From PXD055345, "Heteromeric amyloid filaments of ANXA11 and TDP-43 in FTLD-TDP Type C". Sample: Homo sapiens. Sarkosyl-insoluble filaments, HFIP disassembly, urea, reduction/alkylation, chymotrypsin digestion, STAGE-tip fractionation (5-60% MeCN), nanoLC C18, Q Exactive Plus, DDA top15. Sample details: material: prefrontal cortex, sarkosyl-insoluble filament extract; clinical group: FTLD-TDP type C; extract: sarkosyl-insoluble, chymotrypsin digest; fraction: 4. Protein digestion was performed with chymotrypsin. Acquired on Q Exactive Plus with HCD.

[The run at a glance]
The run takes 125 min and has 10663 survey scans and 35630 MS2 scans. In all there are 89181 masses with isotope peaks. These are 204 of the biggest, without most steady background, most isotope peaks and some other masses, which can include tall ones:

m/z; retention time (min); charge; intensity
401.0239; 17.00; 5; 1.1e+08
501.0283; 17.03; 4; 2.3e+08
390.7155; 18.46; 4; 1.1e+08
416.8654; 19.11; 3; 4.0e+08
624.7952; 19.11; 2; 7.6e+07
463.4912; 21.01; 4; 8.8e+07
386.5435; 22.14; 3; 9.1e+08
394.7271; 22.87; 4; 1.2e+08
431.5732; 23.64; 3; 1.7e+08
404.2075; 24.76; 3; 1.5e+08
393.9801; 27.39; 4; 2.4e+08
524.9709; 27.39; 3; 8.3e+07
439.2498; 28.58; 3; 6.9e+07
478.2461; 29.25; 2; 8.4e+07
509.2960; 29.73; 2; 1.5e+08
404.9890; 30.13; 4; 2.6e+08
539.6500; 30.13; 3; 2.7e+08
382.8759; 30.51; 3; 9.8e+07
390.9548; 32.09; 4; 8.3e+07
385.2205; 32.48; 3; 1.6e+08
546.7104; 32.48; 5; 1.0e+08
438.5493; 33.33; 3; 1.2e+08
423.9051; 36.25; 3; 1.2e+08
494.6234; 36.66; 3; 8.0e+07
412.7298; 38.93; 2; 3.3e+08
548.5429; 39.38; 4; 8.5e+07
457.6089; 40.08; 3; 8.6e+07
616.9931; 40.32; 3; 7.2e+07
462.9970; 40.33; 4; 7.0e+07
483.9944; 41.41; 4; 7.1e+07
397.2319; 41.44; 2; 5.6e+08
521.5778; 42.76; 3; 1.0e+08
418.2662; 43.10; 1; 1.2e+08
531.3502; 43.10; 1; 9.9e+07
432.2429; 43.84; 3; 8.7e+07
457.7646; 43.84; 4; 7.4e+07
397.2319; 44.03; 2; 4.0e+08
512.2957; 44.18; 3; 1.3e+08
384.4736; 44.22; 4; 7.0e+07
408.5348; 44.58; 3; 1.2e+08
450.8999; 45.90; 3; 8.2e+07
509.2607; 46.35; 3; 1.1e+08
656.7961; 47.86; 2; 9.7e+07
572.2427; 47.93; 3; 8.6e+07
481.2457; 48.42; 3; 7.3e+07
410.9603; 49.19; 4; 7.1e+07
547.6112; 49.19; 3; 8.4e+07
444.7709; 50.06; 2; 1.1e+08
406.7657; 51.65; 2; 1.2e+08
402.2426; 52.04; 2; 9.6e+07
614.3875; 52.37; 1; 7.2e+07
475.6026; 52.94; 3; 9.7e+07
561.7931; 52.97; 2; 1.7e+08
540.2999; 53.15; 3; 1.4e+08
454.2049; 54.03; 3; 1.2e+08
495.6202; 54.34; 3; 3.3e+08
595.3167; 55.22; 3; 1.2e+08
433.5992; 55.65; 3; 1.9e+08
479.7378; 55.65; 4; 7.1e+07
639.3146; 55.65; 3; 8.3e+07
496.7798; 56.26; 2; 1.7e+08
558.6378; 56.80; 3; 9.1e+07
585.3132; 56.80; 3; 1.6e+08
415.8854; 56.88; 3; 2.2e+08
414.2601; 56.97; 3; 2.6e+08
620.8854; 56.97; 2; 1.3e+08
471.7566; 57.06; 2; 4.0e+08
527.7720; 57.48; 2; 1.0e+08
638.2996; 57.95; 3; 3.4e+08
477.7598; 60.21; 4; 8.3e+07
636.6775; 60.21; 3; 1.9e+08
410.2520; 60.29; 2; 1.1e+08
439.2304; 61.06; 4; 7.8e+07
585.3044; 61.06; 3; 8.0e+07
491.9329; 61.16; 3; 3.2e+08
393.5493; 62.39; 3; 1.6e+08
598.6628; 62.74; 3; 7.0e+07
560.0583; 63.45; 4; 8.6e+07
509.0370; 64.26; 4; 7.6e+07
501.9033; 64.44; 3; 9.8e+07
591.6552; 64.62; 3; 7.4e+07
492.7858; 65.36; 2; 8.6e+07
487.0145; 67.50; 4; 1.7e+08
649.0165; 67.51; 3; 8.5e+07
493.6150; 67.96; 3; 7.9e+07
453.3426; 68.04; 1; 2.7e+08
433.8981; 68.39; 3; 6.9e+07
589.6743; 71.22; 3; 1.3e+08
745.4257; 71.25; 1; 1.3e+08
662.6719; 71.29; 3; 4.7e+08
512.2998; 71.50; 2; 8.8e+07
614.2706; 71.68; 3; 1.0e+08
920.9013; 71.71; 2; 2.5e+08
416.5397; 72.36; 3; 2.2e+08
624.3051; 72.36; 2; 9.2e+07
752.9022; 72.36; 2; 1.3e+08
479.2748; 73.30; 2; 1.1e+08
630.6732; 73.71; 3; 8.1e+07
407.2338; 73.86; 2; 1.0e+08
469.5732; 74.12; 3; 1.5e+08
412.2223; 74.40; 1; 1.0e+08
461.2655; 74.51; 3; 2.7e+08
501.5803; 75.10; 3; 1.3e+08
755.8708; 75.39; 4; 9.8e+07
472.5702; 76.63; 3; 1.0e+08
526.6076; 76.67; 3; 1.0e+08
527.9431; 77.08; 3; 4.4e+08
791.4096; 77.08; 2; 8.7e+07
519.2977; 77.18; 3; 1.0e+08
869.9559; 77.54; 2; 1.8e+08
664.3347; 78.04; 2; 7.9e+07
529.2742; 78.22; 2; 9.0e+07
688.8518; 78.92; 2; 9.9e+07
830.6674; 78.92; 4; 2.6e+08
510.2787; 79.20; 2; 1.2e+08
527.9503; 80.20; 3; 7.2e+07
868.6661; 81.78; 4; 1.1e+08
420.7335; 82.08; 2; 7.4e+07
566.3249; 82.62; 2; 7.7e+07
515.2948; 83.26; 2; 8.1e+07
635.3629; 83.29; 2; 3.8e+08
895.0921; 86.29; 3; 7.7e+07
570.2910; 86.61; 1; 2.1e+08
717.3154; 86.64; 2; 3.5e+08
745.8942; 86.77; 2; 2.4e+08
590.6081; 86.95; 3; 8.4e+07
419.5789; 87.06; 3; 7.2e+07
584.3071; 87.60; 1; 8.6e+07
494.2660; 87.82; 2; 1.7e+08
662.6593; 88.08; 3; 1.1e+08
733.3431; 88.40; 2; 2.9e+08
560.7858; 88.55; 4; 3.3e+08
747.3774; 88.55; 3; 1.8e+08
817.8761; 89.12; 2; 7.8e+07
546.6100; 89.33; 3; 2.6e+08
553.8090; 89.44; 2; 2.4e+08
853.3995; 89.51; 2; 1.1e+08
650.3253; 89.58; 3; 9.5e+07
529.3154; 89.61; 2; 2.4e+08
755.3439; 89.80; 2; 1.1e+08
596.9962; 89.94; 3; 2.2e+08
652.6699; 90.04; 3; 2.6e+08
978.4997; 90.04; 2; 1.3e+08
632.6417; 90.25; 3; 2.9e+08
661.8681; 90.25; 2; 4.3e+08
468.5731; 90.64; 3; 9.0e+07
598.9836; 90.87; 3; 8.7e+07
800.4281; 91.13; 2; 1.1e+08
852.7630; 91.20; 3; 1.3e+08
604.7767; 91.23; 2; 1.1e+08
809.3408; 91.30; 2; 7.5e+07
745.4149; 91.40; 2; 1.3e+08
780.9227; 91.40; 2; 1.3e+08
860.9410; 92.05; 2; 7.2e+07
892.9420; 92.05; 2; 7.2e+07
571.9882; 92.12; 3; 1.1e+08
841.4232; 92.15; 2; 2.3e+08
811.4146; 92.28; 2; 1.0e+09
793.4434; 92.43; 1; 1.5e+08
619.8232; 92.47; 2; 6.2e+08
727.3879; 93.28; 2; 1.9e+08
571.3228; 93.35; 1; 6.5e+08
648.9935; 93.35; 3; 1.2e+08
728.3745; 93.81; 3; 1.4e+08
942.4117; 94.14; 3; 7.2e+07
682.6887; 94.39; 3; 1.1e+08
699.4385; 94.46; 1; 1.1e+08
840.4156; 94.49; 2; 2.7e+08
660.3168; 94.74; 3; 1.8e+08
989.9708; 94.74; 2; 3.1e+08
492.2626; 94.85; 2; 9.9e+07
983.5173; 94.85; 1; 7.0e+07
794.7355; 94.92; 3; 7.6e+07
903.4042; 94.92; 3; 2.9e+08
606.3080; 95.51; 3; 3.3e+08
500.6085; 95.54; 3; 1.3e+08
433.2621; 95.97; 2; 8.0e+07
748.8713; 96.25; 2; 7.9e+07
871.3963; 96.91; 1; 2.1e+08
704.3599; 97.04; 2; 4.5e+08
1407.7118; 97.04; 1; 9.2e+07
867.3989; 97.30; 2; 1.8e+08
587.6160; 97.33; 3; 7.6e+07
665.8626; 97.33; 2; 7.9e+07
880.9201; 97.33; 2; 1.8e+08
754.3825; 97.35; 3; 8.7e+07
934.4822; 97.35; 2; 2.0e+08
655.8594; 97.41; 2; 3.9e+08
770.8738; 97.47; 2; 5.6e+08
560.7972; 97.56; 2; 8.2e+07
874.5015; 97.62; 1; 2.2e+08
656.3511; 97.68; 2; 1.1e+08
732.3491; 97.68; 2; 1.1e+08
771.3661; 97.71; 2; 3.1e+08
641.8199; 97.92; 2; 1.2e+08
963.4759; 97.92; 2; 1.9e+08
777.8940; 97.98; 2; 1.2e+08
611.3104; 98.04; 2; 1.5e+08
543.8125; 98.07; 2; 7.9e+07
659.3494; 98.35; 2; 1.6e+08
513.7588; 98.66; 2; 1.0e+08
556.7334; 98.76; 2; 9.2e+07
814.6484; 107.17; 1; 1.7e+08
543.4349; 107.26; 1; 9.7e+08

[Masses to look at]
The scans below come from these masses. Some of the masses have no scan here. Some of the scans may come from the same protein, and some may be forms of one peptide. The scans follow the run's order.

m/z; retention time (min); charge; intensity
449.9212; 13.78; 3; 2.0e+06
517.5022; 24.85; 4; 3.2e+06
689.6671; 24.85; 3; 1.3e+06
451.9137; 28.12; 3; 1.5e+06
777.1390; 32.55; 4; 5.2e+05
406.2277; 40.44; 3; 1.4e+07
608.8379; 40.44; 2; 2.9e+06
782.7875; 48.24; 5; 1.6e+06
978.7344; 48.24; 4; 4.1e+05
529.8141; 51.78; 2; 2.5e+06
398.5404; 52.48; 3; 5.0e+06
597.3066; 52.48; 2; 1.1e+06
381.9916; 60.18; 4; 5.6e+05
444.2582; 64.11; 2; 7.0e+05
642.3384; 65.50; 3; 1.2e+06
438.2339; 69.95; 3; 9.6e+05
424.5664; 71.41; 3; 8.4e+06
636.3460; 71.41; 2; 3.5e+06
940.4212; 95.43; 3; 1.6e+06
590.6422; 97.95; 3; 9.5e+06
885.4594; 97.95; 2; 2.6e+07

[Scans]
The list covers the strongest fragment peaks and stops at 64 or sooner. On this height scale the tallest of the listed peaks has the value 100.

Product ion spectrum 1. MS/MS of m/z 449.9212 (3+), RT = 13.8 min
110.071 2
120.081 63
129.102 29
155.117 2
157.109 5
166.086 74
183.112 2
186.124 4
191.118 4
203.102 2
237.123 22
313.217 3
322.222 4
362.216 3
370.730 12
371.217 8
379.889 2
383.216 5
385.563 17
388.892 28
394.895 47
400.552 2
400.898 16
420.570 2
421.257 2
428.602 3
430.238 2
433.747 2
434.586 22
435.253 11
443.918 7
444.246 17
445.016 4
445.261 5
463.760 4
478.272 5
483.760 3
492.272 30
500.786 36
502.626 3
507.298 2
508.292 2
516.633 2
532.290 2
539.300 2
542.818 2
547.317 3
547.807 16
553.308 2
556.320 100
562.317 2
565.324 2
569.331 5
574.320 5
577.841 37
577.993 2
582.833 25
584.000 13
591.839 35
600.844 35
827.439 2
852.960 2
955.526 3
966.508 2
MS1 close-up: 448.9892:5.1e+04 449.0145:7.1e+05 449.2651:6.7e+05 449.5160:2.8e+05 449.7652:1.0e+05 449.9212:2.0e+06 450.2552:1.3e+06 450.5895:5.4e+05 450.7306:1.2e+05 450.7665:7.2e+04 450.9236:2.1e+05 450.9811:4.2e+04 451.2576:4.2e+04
Top candidate: RKIARDEGGKAF
Match confidence: 99%
Alternative assignments: n/a
Matched peaks: {"imm. F": 120.081, "y1": 166.086, "y3²⁺": 183.112, "internal GK": 186.124, "y2": 237.123, "b5²⁺": 313.217, "b6-NH3²⁺": 362.216, "b6²⁺": 370.730, "b7²⁺": 435.253, "p-H2O³⁺": 443.918, "p-NH3³⁺": 444.246, "b8²⁺": 463.760, "b9-NH3²⁺": 483.760, "b9²⁺": 492.272, "b10-H2O²⁺": 547.317, "b10-NH3²⁺": 547.807, "b10²⁺": 556.320, "b11-H2O²⁺": 582.833, "b11²⁺": 591.839, "b9-NH3": 966.508}

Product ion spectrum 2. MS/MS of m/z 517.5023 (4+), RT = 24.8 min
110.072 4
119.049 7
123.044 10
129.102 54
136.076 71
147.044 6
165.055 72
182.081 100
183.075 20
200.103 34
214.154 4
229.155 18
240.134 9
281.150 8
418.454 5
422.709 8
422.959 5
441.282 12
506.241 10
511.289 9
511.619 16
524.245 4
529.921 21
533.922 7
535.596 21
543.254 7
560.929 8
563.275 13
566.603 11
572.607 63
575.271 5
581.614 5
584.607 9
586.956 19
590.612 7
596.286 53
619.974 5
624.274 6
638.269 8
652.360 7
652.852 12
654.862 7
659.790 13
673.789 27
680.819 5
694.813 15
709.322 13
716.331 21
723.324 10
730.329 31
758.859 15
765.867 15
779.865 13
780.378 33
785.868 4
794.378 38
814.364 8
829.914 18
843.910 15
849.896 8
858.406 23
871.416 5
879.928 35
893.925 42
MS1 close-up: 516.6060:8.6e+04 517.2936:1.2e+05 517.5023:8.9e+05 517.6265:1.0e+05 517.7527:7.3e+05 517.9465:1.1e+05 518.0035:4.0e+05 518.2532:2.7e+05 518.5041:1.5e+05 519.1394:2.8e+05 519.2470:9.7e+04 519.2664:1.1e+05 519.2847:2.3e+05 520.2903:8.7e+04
Top candidate: AQKIGGSERC[Carbamidomethyl]PRC[Carbamidomethyl]SQAVY
Match confidence: 90%
Alternative assignments: n/a
Matched peaks: {"imm. Y": 136.076, "y1": 182.081, "b2-NH3": 183.075, "b2": 200.103, "y2": 281.150, "b4": 441.282, "b14³⁺": 529.921, "b15³⁺": 572.607, "b16³⁺": 596.286, "b14-NH3²⁺": 785.868, "b14²⁺": 794.378, "b15-NH3²⁺": 849.896, "b15²⁺": 858.406, "b16²⁺": 893.925}

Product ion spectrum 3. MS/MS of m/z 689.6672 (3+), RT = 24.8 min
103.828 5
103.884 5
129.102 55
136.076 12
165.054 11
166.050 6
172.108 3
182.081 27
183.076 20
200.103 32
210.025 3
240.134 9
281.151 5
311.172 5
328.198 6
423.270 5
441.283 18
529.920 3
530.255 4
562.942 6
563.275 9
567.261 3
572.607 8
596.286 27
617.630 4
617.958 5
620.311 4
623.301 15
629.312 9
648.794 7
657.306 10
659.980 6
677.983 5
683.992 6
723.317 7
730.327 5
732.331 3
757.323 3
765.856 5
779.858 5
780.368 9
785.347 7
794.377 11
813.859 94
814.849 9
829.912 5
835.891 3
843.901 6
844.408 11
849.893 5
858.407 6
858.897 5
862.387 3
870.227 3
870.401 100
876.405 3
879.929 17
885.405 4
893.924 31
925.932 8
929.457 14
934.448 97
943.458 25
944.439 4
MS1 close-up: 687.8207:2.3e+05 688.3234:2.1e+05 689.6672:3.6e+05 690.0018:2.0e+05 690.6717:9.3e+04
The same neutral mass as scan 2, in a different charge state and at about the same time. Shared peaks include scan 2's b2, b4, b14²⁺, b15²⁺, b16²⁺, y1 and y2.
Top candidate: AQKIGGSERC[Carbamidomethyl]PRC[Carbamidomethyl]SQAVY
Match confidence: 99%
Alternative assignments: n/a
Matched peaks: {"imm. Y": 136.076, "a2": 172.108, "y1": 182.081, "b2-NH3": 183.076, "b2": 200.103, "y2": 281.151, "b3-NH3": 311.172, "b3": 328.198, "b4-H2O": 423.270, "b4": 441.283, "y16³⁺": 623.301, "y10²⁺": 648.794, "p-NH3³⁺": 683.992, "y13²⁺": 785.347, "b14²⁺": 794.377, "y14²⁺": 813.859, "b15-NH3²⁺": 849.893, "b15²⁺": 858.407, "y15²⁺": 870.401, "b16-NH3²⁺": 885.405, "b16²⁺": 893.924, "y16-NH3²⁺": 925.932, "y16²⁺": 934.448, "b17²⁺": 943.458}

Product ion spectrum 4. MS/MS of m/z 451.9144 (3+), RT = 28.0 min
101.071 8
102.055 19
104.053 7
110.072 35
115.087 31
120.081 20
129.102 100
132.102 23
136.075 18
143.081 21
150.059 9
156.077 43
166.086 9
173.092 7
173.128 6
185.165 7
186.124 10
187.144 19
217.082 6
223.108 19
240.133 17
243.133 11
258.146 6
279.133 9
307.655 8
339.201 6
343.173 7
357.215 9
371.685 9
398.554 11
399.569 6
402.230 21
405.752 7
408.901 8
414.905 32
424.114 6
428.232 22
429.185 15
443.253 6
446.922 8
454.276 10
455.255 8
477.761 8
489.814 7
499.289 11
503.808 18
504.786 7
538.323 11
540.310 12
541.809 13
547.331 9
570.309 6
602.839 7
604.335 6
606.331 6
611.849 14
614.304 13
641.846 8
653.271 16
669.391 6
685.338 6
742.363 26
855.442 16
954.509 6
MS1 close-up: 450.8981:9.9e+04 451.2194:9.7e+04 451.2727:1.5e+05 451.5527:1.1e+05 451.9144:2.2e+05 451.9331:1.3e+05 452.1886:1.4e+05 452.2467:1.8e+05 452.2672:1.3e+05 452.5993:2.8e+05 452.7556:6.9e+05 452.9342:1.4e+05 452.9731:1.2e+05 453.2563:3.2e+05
Top candidate: AAEKVIGAGKSWH
Match confidence: 99%
Alternative assignments: n/a
Matched peaks: {"imm. E": 102.055, "imm. H": 110.072, "a2": 115.087, "b2": 143.081, "y1": 156.077, "y5²⁺": 307.655, "internal EKV-H2O": 339.201, "y6²⁺": 343.173, "internal EKV": 357.215, "y7²⁺": 371.685, "y8²⁺": 428.232, "y3": 429.185, "b10-H2O²⁺": 454.276, "y9²⁺": 477.761, "b5": 499.289, "y10²⁺": 541.809, "y11²⁺": 606.331, "y5": 614.304, "y12²⁺": 641.846, "b7": 669.391, "y6": 685.338, "y7": 742.363, "y8": 855.442, "y9": 954.509}

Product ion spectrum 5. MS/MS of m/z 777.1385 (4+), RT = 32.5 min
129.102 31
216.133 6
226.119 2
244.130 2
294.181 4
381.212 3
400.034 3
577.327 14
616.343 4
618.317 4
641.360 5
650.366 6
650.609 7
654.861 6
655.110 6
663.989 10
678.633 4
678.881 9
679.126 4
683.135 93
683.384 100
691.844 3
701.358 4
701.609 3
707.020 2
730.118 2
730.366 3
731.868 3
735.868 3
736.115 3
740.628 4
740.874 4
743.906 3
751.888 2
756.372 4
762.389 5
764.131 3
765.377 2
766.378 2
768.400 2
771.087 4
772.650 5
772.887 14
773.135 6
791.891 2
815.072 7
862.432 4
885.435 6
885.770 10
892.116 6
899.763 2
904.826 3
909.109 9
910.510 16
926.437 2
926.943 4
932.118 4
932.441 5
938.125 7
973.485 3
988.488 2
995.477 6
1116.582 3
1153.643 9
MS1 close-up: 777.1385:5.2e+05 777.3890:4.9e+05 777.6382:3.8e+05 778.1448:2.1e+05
Top candidate: STDKGESLGIKHEEAPGHRPTTNPNASKF
Match confidence: 90%
Alternative assignments: n/a
Matched peaks: {"internal APG": 226.119, "y2": 294.181, "y3": 381.212, "b12-H2O²⁺": 618.317, "y18³⁺": 663.989, "b13²⁺": 691.844, "y26⁴⁺": 701.358, "y26⁴⁺ M+1": 701.609, "y27⁴⁺": 730.118, "y27⁴⁺ M+1": 730.366, "b14²⁺": 756.372, "y14²⁺": 762.389, "p-H2O⁴⁺": 772.650, "p-NH3⁴⁺": 772.887, "p-NH3⁴⁺ M+1": 773.135, "b15²⁺": 791.891, "b23³⁺": 815.072, "y16²⁺": 862.432, "b25³⁺": 885.435, "b25³⁺ M+1": 885.770, "y25³⁺": 892.116, "b26³⁺": 909.109, "y17²⁺": 926.943, "b27³⁺": 938.125, "b10": 988.488, "y18²⁺": 995.477, "b11": 1116.582}

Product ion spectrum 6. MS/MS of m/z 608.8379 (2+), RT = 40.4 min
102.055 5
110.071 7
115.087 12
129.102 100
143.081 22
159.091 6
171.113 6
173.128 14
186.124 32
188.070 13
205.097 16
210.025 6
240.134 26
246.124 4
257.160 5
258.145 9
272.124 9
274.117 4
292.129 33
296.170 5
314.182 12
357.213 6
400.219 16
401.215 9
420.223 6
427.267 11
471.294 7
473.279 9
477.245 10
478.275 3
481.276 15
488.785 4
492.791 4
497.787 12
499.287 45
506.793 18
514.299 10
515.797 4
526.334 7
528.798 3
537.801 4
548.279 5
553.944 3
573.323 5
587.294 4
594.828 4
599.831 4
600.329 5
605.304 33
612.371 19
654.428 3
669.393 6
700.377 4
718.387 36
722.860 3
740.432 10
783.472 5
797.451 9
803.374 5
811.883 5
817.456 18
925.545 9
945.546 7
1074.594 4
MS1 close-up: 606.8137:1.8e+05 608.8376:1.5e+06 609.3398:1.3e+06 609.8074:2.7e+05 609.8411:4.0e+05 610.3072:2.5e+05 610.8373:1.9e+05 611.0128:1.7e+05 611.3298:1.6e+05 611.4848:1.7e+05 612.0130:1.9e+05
Relative to scan 4, the neutral mass is about 137.06 Da lighter. Recurring here: scan 4's b2, b5 and b7. Shifted by that mass: scan 4's y3 to 292.129 (y2 here), y5 to 477.245 (y4 here), y6 to 548.279 (y5 here), y7 to 605.304 (y6 here), y8 to 718.387 (y7 here).
Top candidate: AAEKVIGAGKSW
Match confidence: 99%
Alternative assignments: n/a
Matched peaks: {"imm. E": 102.055, "a2": 115.087, "b2": 143.081, "imm. W": 159.091, "internal IG": 171.113, "internal GK": 186.124, "y1": 205.097, "internal EK-H2O": 240.134, "internal AGK": 257.160, "internal EK": 258.145, "b3": 272.124, "y2-H2O": 274.117, "y2": 292.129, "internal GAGK": 314.182, "internal EKV": 357.213, "b4": 400.219, "y3": 420.223, "a5": 471.294, "y9²⁺": 473.279, "y4": 477.245, "b5-H2O": 481.276, "b11-H2O²⁺": 497.787, "b5": 499.287, "b11²⁺": 506.793, "y10-H2O²⁺": 528.798, "y10²⁺": 537.801, "y5": 548.279, "y11²⁺": 573.323, "y6-H2O": 587.294, "p-H2O²⁺": 599.831, "p-NH3²⁺": 600.329, "y6": 605.304, "b6": 612.371, "b7": 669.393, "y7-H2O": 700.377, "y7": 718.387, "b8": 740.432, "b9": 797.451, "y8": 817.456, "b10": 925.545, "y9": 945.546, "y10": 1074.594}

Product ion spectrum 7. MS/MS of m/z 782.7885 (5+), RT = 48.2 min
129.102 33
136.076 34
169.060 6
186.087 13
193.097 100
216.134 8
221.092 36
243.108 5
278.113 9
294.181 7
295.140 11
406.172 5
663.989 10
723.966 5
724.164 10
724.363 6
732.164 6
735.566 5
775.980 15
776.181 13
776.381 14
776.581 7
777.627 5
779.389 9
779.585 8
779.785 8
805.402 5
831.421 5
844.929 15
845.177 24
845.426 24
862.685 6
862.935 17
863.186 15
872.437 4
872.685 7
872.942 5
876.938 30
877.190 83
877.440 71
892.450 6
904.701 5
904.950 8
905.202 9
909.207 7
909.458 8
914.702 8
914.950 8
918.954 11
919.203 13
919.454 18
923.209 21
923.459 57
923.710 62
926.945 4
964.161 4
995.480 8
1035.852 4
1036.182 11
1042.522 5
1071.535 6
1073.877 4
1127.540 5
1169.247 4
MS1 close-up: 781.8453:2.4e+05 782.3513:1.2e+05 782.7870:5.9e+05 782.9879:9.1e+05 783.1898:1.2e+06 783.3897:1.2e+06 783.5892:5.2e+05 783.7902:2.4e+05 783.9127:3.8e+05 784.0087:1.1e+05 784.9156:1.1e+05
Relative to scan 5, this peptide measures about 804.38 Da heavier. Recurring here: scan 5's y2, y17²⁺, y18²⁺ and y18³⁺.
Top candidate: GYGQGAGTLSTDKGESLGIKHEEAPGHRPTTNPNASKF
Match confidence: 60%
Alternative assignments: n/a
Matched peaks: {"imm. Y": 136.076, "internal GAG": 186.087, "a2": 193.097, "b2": 221.092, "internal GQG": 243.108, "b3": 278.113, "y2": 294.181, "b4": 406.172, "y18³⁺": 663.989, "p-NH3⁵⁺": 779.389, "p-NH3⁵⁺ M+1": 779.585, "p-NH3⁵⁺ M+2": 779.785, "y17²⁺": 926.945, "y18²⁺": 995.480, "y29³⁺": 1035.852, "y29³⁺ M+1": 1036.182}

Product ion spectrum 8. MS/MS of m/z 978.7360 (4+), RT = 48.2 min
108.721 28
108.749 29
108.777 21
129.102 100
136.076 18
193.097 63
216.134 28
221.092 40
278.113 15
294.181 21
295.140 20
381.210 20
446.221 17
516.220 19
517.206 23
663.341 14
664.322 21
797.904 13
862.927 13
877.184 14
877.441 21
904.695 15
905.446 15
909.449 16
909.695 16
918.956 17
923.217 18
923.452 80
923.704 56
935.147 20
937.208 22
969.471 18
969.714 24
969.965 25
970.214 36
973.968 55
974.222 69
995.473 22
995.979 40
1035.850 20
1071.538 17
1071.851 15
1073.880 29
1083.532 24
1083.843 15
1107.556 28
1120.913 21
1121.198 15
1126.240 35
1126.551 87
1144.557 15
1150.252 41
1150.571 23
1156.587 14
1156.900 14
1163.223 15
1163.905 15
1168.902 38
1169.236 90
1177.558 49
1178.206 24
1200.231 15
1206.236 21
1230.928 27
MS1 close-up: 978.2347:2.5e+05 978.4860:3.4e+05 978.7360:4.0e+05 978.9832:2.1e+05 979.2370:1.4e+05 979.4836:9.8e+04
Top candidate: GYGQGAGTLSTDKGESLGIKHEEAPGHRPTTNPNASKF at M+2
Match confidence: 90%
Alternative assignments: n/a
Matched peaks: {"imm. Y": 136.076, "a2": 193.097, "b2": 221.092, "b3": 278.113, "y2": 294.181, "y3": 381.210, "b6-H2O": 516.220, "b6-NH3": 517.206, "y6": 663.341, "y15²⁺": 797.904, "p-NH3⁴⁺": 973.968, "p-NH3⁴⁺ M+1": 974.222, "y18²⁺": 995.473, "y18²⁺ M+1": 995.979, "y29³⁺": 1035.850, "y20-NH3²⁺": 1107.556, "y32³⁺": 1126.240, "y21²⁺": 1144.557, "y34³⁺": 1168.902, "y34³⁺ M+1": 1169.236, "b36³⁺": 1206.236}

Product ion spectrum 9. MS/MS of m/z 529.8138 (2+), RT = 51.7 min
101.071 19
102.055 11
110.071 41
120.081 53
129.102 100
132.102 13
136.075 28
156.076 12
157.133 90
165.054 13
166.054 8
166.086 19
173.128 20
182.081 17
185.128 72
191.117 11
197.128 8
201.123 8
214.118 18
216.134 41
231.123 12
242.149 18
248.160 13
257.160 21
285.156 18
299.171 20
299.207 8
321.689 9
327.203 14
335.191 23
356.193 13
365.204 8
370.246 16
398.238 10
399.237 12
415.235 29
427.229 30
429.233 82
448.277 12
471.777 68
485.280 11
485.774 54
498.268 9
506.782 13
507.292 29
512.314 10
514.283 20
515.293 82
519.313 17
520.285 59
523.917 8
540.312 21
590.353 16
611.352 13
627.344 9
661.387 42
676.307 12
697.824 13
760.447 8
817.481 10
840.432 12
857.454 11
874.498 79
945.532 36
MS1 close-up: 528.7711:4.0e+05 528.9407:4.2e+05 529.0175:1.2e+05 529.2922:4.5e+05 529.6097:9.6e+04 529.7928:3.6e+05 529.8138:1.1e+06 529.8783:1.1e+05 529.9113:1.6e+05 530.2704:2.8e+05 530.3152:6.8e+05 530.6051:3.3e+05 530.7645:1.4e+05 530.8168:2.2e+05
Top candidate: LAGGVAAAISKT
Match confidence: 99%
Alternative assignments: n/a
Matched peaks: {"y1-H2O": 102.055, "a2": 157.133, "b2": 185.128, "internal GGV": 214.118, "b3": 242.149, "y2": 248.160, "internal AGGV": 285.156, "b4": 299.171, "internal AAAI": 327.203, "y3": 335.191, "a5": 370.246, "b5": 398.238, "y4": 448.277, "y5": 519.313, "b7": 540.312, "y6": 590.353, "b8": 611.352, "y7": 661.387, "y8": 760.447, "y9": 817.481, "y10": 874.498, "y11": 945.532}

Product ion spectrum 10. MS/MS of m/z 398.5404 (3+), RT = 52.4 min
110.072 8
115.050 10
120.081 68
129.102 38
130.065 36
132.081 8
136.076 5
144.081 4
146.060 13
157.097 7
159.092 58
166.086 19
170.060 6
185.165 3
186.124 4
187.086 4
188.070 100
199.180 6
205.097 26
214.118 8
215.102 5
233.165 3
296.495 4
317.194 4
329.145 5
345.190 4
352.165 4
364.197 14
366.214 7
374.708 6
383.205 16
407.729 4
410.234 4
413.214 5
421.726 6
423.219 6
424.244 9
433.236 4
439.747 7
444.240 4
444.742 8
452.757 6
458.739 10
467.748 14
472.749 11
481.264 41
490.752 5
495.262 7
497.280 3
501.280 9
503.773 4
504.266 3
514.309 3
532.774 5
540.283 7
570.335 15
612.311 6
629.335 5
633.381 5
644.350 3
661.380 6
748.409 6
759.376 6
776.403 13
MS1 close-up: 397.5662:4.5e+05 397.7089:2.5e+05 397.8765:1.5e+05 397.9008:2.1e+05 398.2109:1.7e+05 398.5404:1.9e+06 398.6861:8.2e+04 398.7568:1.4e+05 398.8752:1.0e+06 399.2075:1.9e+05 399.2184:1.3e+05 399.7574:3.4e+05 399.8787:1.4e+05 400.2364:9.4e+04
Top candidate: GGVDKRTQFW
Match confidence: 99%
Alternative assignments: n/a
Matched peaks: {"b2": 115.050, "imm. F": 120.081, "imm. W": 159.092, "a3": 186.124, "y1-H2O": 187.086, "y1": 205.097, "b3": 214.118, "b4": 329.145, "y2": 352.165, "b8-NH3²⁺": 413.214, "b8²⁺": 421.726, "y6²⁺": 433.236, "y7²⁺": 490.752, "b9²⁺": 495.262, "internal DKRT": 501.280, "internal KRTQ": 514.309, "y8²⁺": 540.283}

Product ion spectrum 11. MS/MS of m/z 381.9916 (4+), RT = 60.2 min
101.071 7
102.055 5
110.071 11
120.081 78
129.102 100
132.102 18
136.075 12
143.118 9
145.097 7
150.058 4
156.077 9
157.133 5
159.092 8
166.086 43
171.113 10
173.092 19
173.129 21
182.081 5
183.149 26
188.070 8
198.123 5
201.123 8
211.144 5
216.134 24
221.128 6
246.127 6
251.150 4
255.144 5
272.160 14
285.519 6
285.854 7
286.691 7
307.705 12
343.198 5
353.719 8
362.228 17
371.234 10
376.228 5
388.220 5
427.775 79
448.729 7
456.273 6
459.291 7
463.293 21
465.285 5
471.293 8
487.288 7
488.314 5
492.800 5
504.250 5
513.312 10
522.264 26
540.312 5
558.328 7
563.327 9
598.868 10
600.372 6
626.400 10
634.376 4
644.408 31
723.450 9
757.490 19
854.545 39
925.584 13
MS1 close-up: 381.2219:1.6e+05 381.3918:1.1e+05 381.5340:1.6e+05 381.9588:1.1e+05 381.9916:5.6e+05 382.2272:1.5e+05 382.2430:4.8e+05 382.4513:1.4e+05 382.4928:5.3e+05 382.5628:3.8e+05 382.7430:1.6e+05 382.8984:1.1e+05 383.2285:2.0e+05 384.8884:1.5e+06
Top candidate: ISKTAVAPIERVKL
Match confidence: 99%
Alternative assignments: n/a
Matched peaks: {"imm. E": 102.055, "y1": 132.102, "a2": 173.129, "b2": 201.123, "b5²⁺": 251.150, "internal TAV": 272.160, "y7³⁺": 285.519, "y7³⁺ M+1": 285.854, "internal TAVA": 343.198, "y13⁴⁺": 353.719, "internal SKTA": 388.220, "y7²⁺": 427.775, "y8²⁺": 463.293, "b13³⁺": 465.285, "y13³⁺": 471.293, "internal ERVK": 513.312, "y11²⁺": 598.868, "b6": 600.372, "y5-H2O": 626.400, "y5": 644.408, "internal PIERVK": 723.450, "y6": 757.490, "y7": 854.545, "y8": 925.584}

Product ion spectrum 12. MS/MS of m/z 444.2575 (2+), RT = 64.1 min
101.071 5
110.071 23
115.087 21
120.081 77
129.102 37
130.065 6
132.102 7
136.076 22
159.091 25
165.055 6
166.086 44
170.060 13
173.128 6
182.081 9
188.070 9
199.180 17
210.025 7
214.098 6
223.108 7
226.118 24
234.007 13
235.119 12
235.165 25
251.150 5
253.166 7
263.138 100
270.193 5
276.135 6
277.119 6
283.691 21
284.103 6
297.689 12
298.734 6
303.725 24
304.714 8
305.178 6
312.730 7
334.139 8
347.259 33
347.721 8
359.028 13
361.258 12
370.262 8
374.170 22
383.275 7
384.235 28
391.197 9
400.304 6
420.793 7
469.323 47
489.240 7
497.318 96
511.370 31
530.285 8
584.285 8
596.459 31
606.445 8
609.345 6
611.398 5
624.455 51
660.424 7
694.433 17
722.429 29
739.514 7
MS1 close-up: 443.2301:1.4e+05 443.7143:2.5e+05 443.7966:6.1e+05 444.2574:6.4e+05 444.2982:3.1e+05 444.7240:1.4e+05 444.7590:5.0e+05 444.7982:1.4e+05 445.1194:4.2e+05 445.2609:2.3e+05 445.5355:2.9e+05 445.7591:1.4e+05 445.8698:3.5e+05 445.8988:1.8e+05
Top candidate: LRNIPQF
Match confidence: 85%
Alternative assignments: n/a
Matched peaks: {"imm. Q": 101.071, "imm. F": 120.081, "y1": 166.086, "b2-NH3": 253.166, "b2": 270.193, "y2-H2O": 276.135, "y2-NH3": 277.119, "b5²⁺": 297.689, "y3-NH3": 374.170, "b3": 384.235, "y3": 391.197, "a4": 469.323, "b4": 497.318, "a6": 694.433, "b6": 722.429}

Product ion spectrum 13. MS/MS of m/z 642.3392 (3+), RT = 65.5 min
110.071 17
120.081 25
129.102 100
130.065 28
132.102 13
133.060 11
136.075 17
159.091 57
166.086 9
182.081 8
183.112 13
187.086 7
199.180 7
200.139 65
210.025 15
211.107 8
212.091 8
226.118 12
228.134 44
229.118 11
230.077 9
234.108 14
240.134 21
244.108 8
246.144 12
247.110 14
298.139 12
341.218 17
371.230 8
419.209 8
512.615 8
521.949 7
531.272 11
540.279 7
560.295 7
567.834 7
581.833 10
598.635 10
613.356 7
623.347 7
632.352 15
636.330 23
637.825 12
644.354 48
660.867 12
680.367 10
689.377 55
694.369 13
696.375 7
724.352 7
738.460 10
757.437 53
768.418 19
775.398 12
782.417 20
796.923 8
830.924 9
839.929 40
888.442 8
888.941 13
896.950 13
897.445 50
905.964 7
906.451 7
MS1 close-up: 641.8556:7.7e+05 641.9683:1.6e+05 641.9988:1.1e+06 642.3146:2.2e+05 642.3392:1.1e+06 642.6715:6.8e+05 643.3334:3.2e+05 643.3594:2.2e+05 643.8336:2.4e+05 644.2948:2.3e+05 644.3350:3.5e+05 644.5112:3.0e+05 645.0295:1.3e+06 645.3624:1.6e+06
Top candidate: KELIEKHAGGVTGGWDNL at M+1
Match confidence: 99%
Alternative assignments: n/a
Matched peaks: {"imm. H": 110.071, "y1": 132.102, "imm. W": 159.091, "y2-H2O": 228.134, "y2-NH3": 229.118, "b2-H2O": 240.134, "y2": 246.144, "b3": 371.230, "b11²⁺": 581.833, "b5": 613.356, "b12-H2O²⁺": 623.347, "b12²⁺": 632.352, "p-NH3³⁺": 636.330, "b13²⁺": 660.867, "b14-H2O²⁺": 680.367, "b14²⁺": 689.377, "b15²⁺": 782.417, "b16-H2O²⁺": 830.924, "b16²⁺": 839.929, "b17-NH3²⁺": 888.442, "b17-NH3²⁺ M+1": 888.941, "b17²⁺": 896.950, "b17²⁺ M+1": 897.445}

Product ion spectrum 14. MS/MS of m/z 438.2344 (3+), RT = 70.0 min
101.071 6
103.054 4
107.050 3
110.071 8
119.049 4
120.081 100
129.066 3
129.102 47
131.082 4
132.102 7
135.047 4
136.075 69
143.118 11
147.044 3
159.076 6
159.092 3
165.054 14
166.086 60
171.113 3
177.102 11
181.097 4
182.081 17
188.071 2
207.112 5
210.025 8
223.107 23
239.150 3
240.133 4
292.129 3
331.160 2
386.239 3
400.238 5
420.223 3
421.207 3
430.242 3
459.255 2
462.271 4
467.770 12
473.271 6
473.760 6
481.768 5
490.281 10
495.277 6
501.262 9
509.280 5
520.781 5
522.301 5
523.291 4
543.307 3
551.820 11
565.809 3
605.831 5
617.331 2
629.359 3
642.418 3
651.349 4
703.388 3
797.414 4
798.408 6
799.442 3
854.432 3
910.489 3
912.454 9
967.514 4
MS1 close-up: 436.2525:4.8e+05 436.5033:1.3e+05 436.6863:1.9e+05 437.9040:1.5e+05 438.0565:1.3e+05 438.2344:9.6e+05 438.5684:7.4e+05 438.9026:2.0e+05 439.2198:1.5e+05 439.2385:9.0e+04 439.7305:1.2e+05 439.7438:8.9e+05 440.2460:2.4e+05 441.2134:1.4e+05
Top candidate: KSDGIKGLYQGF
Match confidence: 99%
Alternative assignments: n/a
Matched peaks: {"imm. Q": 101.071, "imm. F": 120.081, "imm. Y": 136.075, "internal GI-CO": 143.118, "y1": 166.086, "internal GI": 171.113, "y2": 223.107, "internal YQ": 292.129, "b3": 331.160, "b8²⁺": 400.238, "internal KGLY": 462.271, "a5": 473.271, "b9²⁺": 481.768, "b5": 501.262, "b6": 629.359}

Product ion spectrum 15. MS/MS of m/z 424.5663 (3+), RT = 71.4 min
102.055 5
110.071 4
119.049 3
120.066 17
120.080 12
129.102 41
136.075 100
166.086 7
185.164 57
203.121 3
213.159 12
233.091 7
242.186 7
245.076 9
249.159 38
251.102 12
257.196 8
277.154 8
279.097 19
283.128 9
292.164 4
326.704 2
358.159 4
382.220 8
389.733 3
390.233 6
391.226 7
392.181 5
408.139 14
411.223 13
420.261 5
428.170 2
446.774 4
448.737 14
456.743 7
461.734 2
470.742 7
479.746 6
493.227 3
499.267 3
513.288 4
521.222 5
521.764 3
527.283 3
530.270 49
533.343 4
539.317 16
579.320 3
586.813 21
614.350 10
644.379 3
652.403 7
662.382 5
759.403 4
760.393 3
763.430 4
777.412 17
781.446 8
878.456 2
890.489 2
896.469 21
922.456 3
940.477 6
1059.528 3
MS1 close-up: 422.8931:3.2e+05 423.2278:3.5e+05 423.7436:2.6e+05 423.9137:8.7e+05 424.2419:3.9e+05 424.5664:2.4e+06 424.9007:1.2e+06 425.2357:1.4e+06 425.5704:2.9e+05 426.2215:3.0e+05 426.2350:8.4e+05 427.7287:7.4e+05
Top candidate: VLYDEIKKYT
Match confidence: 99%
Alternative assignments: n/a
Matched peaks: {"y1-H2O": 102.055, "y1": 120.066, "imm. Y": 136.075, "a2": 185.164, "b2": 213.159, "internal IK": 242.186, "internal DE": 245.076, "internal LY-CO": 249.159, "internal YD-CO": 251.102, "internal KK": 257.196, "internal LY": 277.154, "internal YD": 279.097, "y2": 283.128, "internal KY": 292.164, "y5²⁺": 326.704, "internal DEI": 358.159, "y6-H2O²⁺": 382.220, "y6²⁺": 391.226, "internal LYD": 392.181, "internal YDE": 408.139, "y3": 411.223, "internal KKY": 420.261, "y7²⁺": 448.737, "internal LYDE": 521.222, "y8²⁺": 530.270, "internal IKKY": 533.343, "y4": 539.317, "y9²⁺": 586.813, "y5": 652.403, "y6-H2O": 763.430, "y6": 781.446, "y7-H2O": 878.456, "y7": 896.469, "y8": 1059.528}

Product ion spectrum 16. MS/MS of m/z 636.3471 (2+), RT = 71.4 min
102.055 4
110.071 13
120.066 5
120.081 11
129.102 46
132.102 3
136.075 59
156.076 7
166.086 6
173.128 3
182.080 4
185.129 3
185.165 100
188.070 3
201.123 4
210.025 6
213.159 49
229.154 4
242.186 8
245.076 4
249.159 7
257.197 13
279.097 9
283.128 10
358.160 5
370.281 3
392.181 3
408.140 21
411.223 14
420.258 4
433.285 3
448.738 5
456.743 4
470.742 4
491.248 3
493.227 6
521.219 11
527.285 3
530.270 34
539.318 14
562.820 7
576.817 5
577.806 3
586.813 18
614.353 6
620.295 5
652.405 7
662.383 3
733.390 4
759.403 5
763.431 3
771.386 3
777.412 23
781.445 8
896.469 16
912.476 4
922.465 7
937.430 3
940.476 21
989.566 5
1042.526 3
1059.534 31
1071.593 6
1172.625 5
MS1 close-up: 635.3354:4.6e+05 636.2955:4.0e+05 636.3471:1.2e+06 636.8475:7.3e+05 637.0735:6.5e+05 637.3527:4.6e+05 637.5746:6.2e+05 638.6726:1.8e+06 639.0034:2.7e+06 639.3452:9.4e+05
The same neutral mass as scan 15, at another charge and at about the same time. Recurring here: scan 15's y4, y5, y6, y7, y7²⁺, y8, y8²⁺ and y9²⁺.
Top candidate: VLYDEIKKYT
Match confidence: 99%
Alternative assignments: n/a
Matched peaks: {"y1-H2O": 102.055, "y1": 120.066, "imm. Y": 136.075, "a2": 185.165, "b2": 213.159, "internal IK": 242.186, "internal DE": 245.076, "internal KK": 257.197, "internal YD": 279.097, "y2": 283.128, "internal DEI": 358.160, "internal IKK": 370.281, "internal LYD": 392.181, "internal YDE": 408.140, "y3": 411.223, "internal KKY": 420.258, "y7²⁺": 448.738, "b4": 491.248, "y8²⁺": 530.270, "y4": 539.318, "b9²⁺": 576.817, "y9-H2O²⁺": 577.806, "y9²⁺": 586.813, "b5": 620.295, "y5": 652.405, "y6-H2O": 763.431, "y6": 781.445, "y7": 896.469, "b8": 989.566, "y8": 1059.534, "y9": 1172.625}

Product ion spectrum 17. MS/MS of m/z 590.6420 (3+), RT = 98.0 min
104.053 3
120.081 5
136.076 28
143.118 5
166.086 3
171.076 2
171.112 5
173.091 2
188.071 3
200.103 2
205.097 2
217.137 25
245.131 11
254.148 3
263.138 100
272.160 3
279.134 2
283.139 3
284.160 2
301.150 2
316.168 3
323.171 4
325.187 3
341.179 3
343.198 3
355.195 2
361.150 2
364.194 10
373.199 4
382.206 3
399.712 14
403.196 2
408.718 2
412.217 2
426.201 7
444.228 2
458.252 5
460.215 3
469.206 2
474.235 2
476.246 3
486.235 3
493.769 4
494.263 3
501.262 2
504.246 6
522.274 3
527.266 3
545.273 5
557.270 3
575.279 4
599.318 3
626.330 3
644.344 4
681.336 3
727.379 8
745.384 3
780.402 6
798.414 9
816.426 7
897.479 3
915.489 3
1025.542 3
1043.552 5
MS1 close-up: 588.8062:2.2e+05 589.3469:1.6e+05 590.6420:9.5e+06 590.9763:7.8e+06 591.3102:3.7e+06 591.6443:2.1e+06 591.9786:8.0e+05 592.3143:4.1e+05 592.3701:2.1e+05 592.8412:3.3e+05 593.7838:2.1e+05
Top candidate: MIAQTVTAVAGLTSYPF
Match confidence: 99%
Alternative assignments: n/a
Matched peaks: {"imm. M": 104.053, "imm. F": 120.081, "imm. Y": 136.076, "internal AV-CO": 143.118, "y1": 166.086, "internal AV": 171.112, "internal TA": 173.091, "internal AQ": 200.103, "a2": 217.137, "b2": 245.131, "internal VTA-H2O": 254.148, "y2": 263.138, "internal VTA": 272.160, "internal AQT-H2O": 283.139, "internal AQT": 301.150, "b3": 316.168, "internal TAVA": 343.198, "y3": 426.201, "b4": 444.228, "b5-H2O": 527.266, "b5": 545.273, "b6-H2O": 626.330, "b6": 644.344, "b7": 745.384, "b8-H2O": 798.414, "b8": 816.426, "b9-H2O": 897.479, "b9": 915.489, "b11": 1043.552}

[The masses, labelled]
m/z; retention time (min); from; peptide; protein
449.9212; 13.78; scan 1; RKIARDEGGKAF; SLC25A5
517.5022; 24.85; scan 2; AQKIGGSERC[Carbamidomethyl]PRC[Carbamidomethyl]SQAVY; CSRP1
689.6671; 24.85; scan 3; AQKIGGSERC[Carbamidomethyl]PRC[Carbamidomethyl]SQAVY; CSRP1
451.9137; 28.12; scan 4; AAEKVIGAGKSWH; CSRP1
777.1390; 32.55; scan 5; STDKGESLGIKHEEAPGHRPTTNPNASKF; CSRP1
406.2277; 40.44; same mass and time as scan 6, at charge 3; AAEKVIGAGKSW; CSRP1
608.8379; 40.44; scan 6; AAEKVIGAGKSW; CSRP1
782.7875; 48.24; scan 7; GYGQGAGTLSTDKGESLGIKHEEAPGHRPTTNPNASKF (uncertain); CSRP1, if the peptide is right
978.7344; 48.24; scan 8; GYGQGAGTLSTDKGESLGIKHEEAPGHRPTTNPNASKF at M+2; CSRP1
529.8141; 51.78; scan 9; LAGGVAAAISKT; SLC25A5
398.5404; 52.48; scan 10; GGVDKRTQFW; SLC25A5
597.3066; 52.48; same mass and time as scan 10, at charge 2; GGVDKRTQFW; SLC25A5
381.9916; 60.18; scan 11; ISKTAVAPIERVKL; SLC25A5 (or a close relative)
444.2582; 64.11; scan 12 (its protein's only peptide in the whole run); LRNIPQF; AFG1L (rests on one peptide)
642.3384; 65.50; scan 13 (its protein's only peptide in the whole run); KELIEKHAGGVTGGWDNL at M+1; NDUFV1 (rests on one peptide)
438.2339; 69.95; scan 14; KSDGIKGLYQGF; SLC25A5
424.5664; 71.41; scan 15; VLYDEIKKYT; SLC25A5
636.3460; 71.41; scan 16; VLYDEIKKYT; SLC25A5
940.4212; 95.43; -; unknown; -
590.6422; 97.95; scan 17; MIAQTVTAVAGLTSYPF; SLC25A5
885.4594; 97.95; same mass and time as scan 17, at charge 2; MIAQTVTAVAGLTSYPF; SLC25A5

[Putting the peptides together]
- Scans 1, 9, 10, 11, 14, 15, 16 and 17: 7 peptides of ADP/ATP translocase 2 (SLC25A5, P05141). These scans cover residues 13-34, 101-110, 166-177, 215-231, 259-270 and 289-298 of its 298 residues. 1 of the peptides could also come from a close relative.
- Scans 2, 3, 4, 5, 6 and 8: 5 peptides of Cysteine and glycine-rich protein 1 (CSRP1, P21291). These scans cover residues 72-140 of its 193 residues. Scan 7 may belong here too.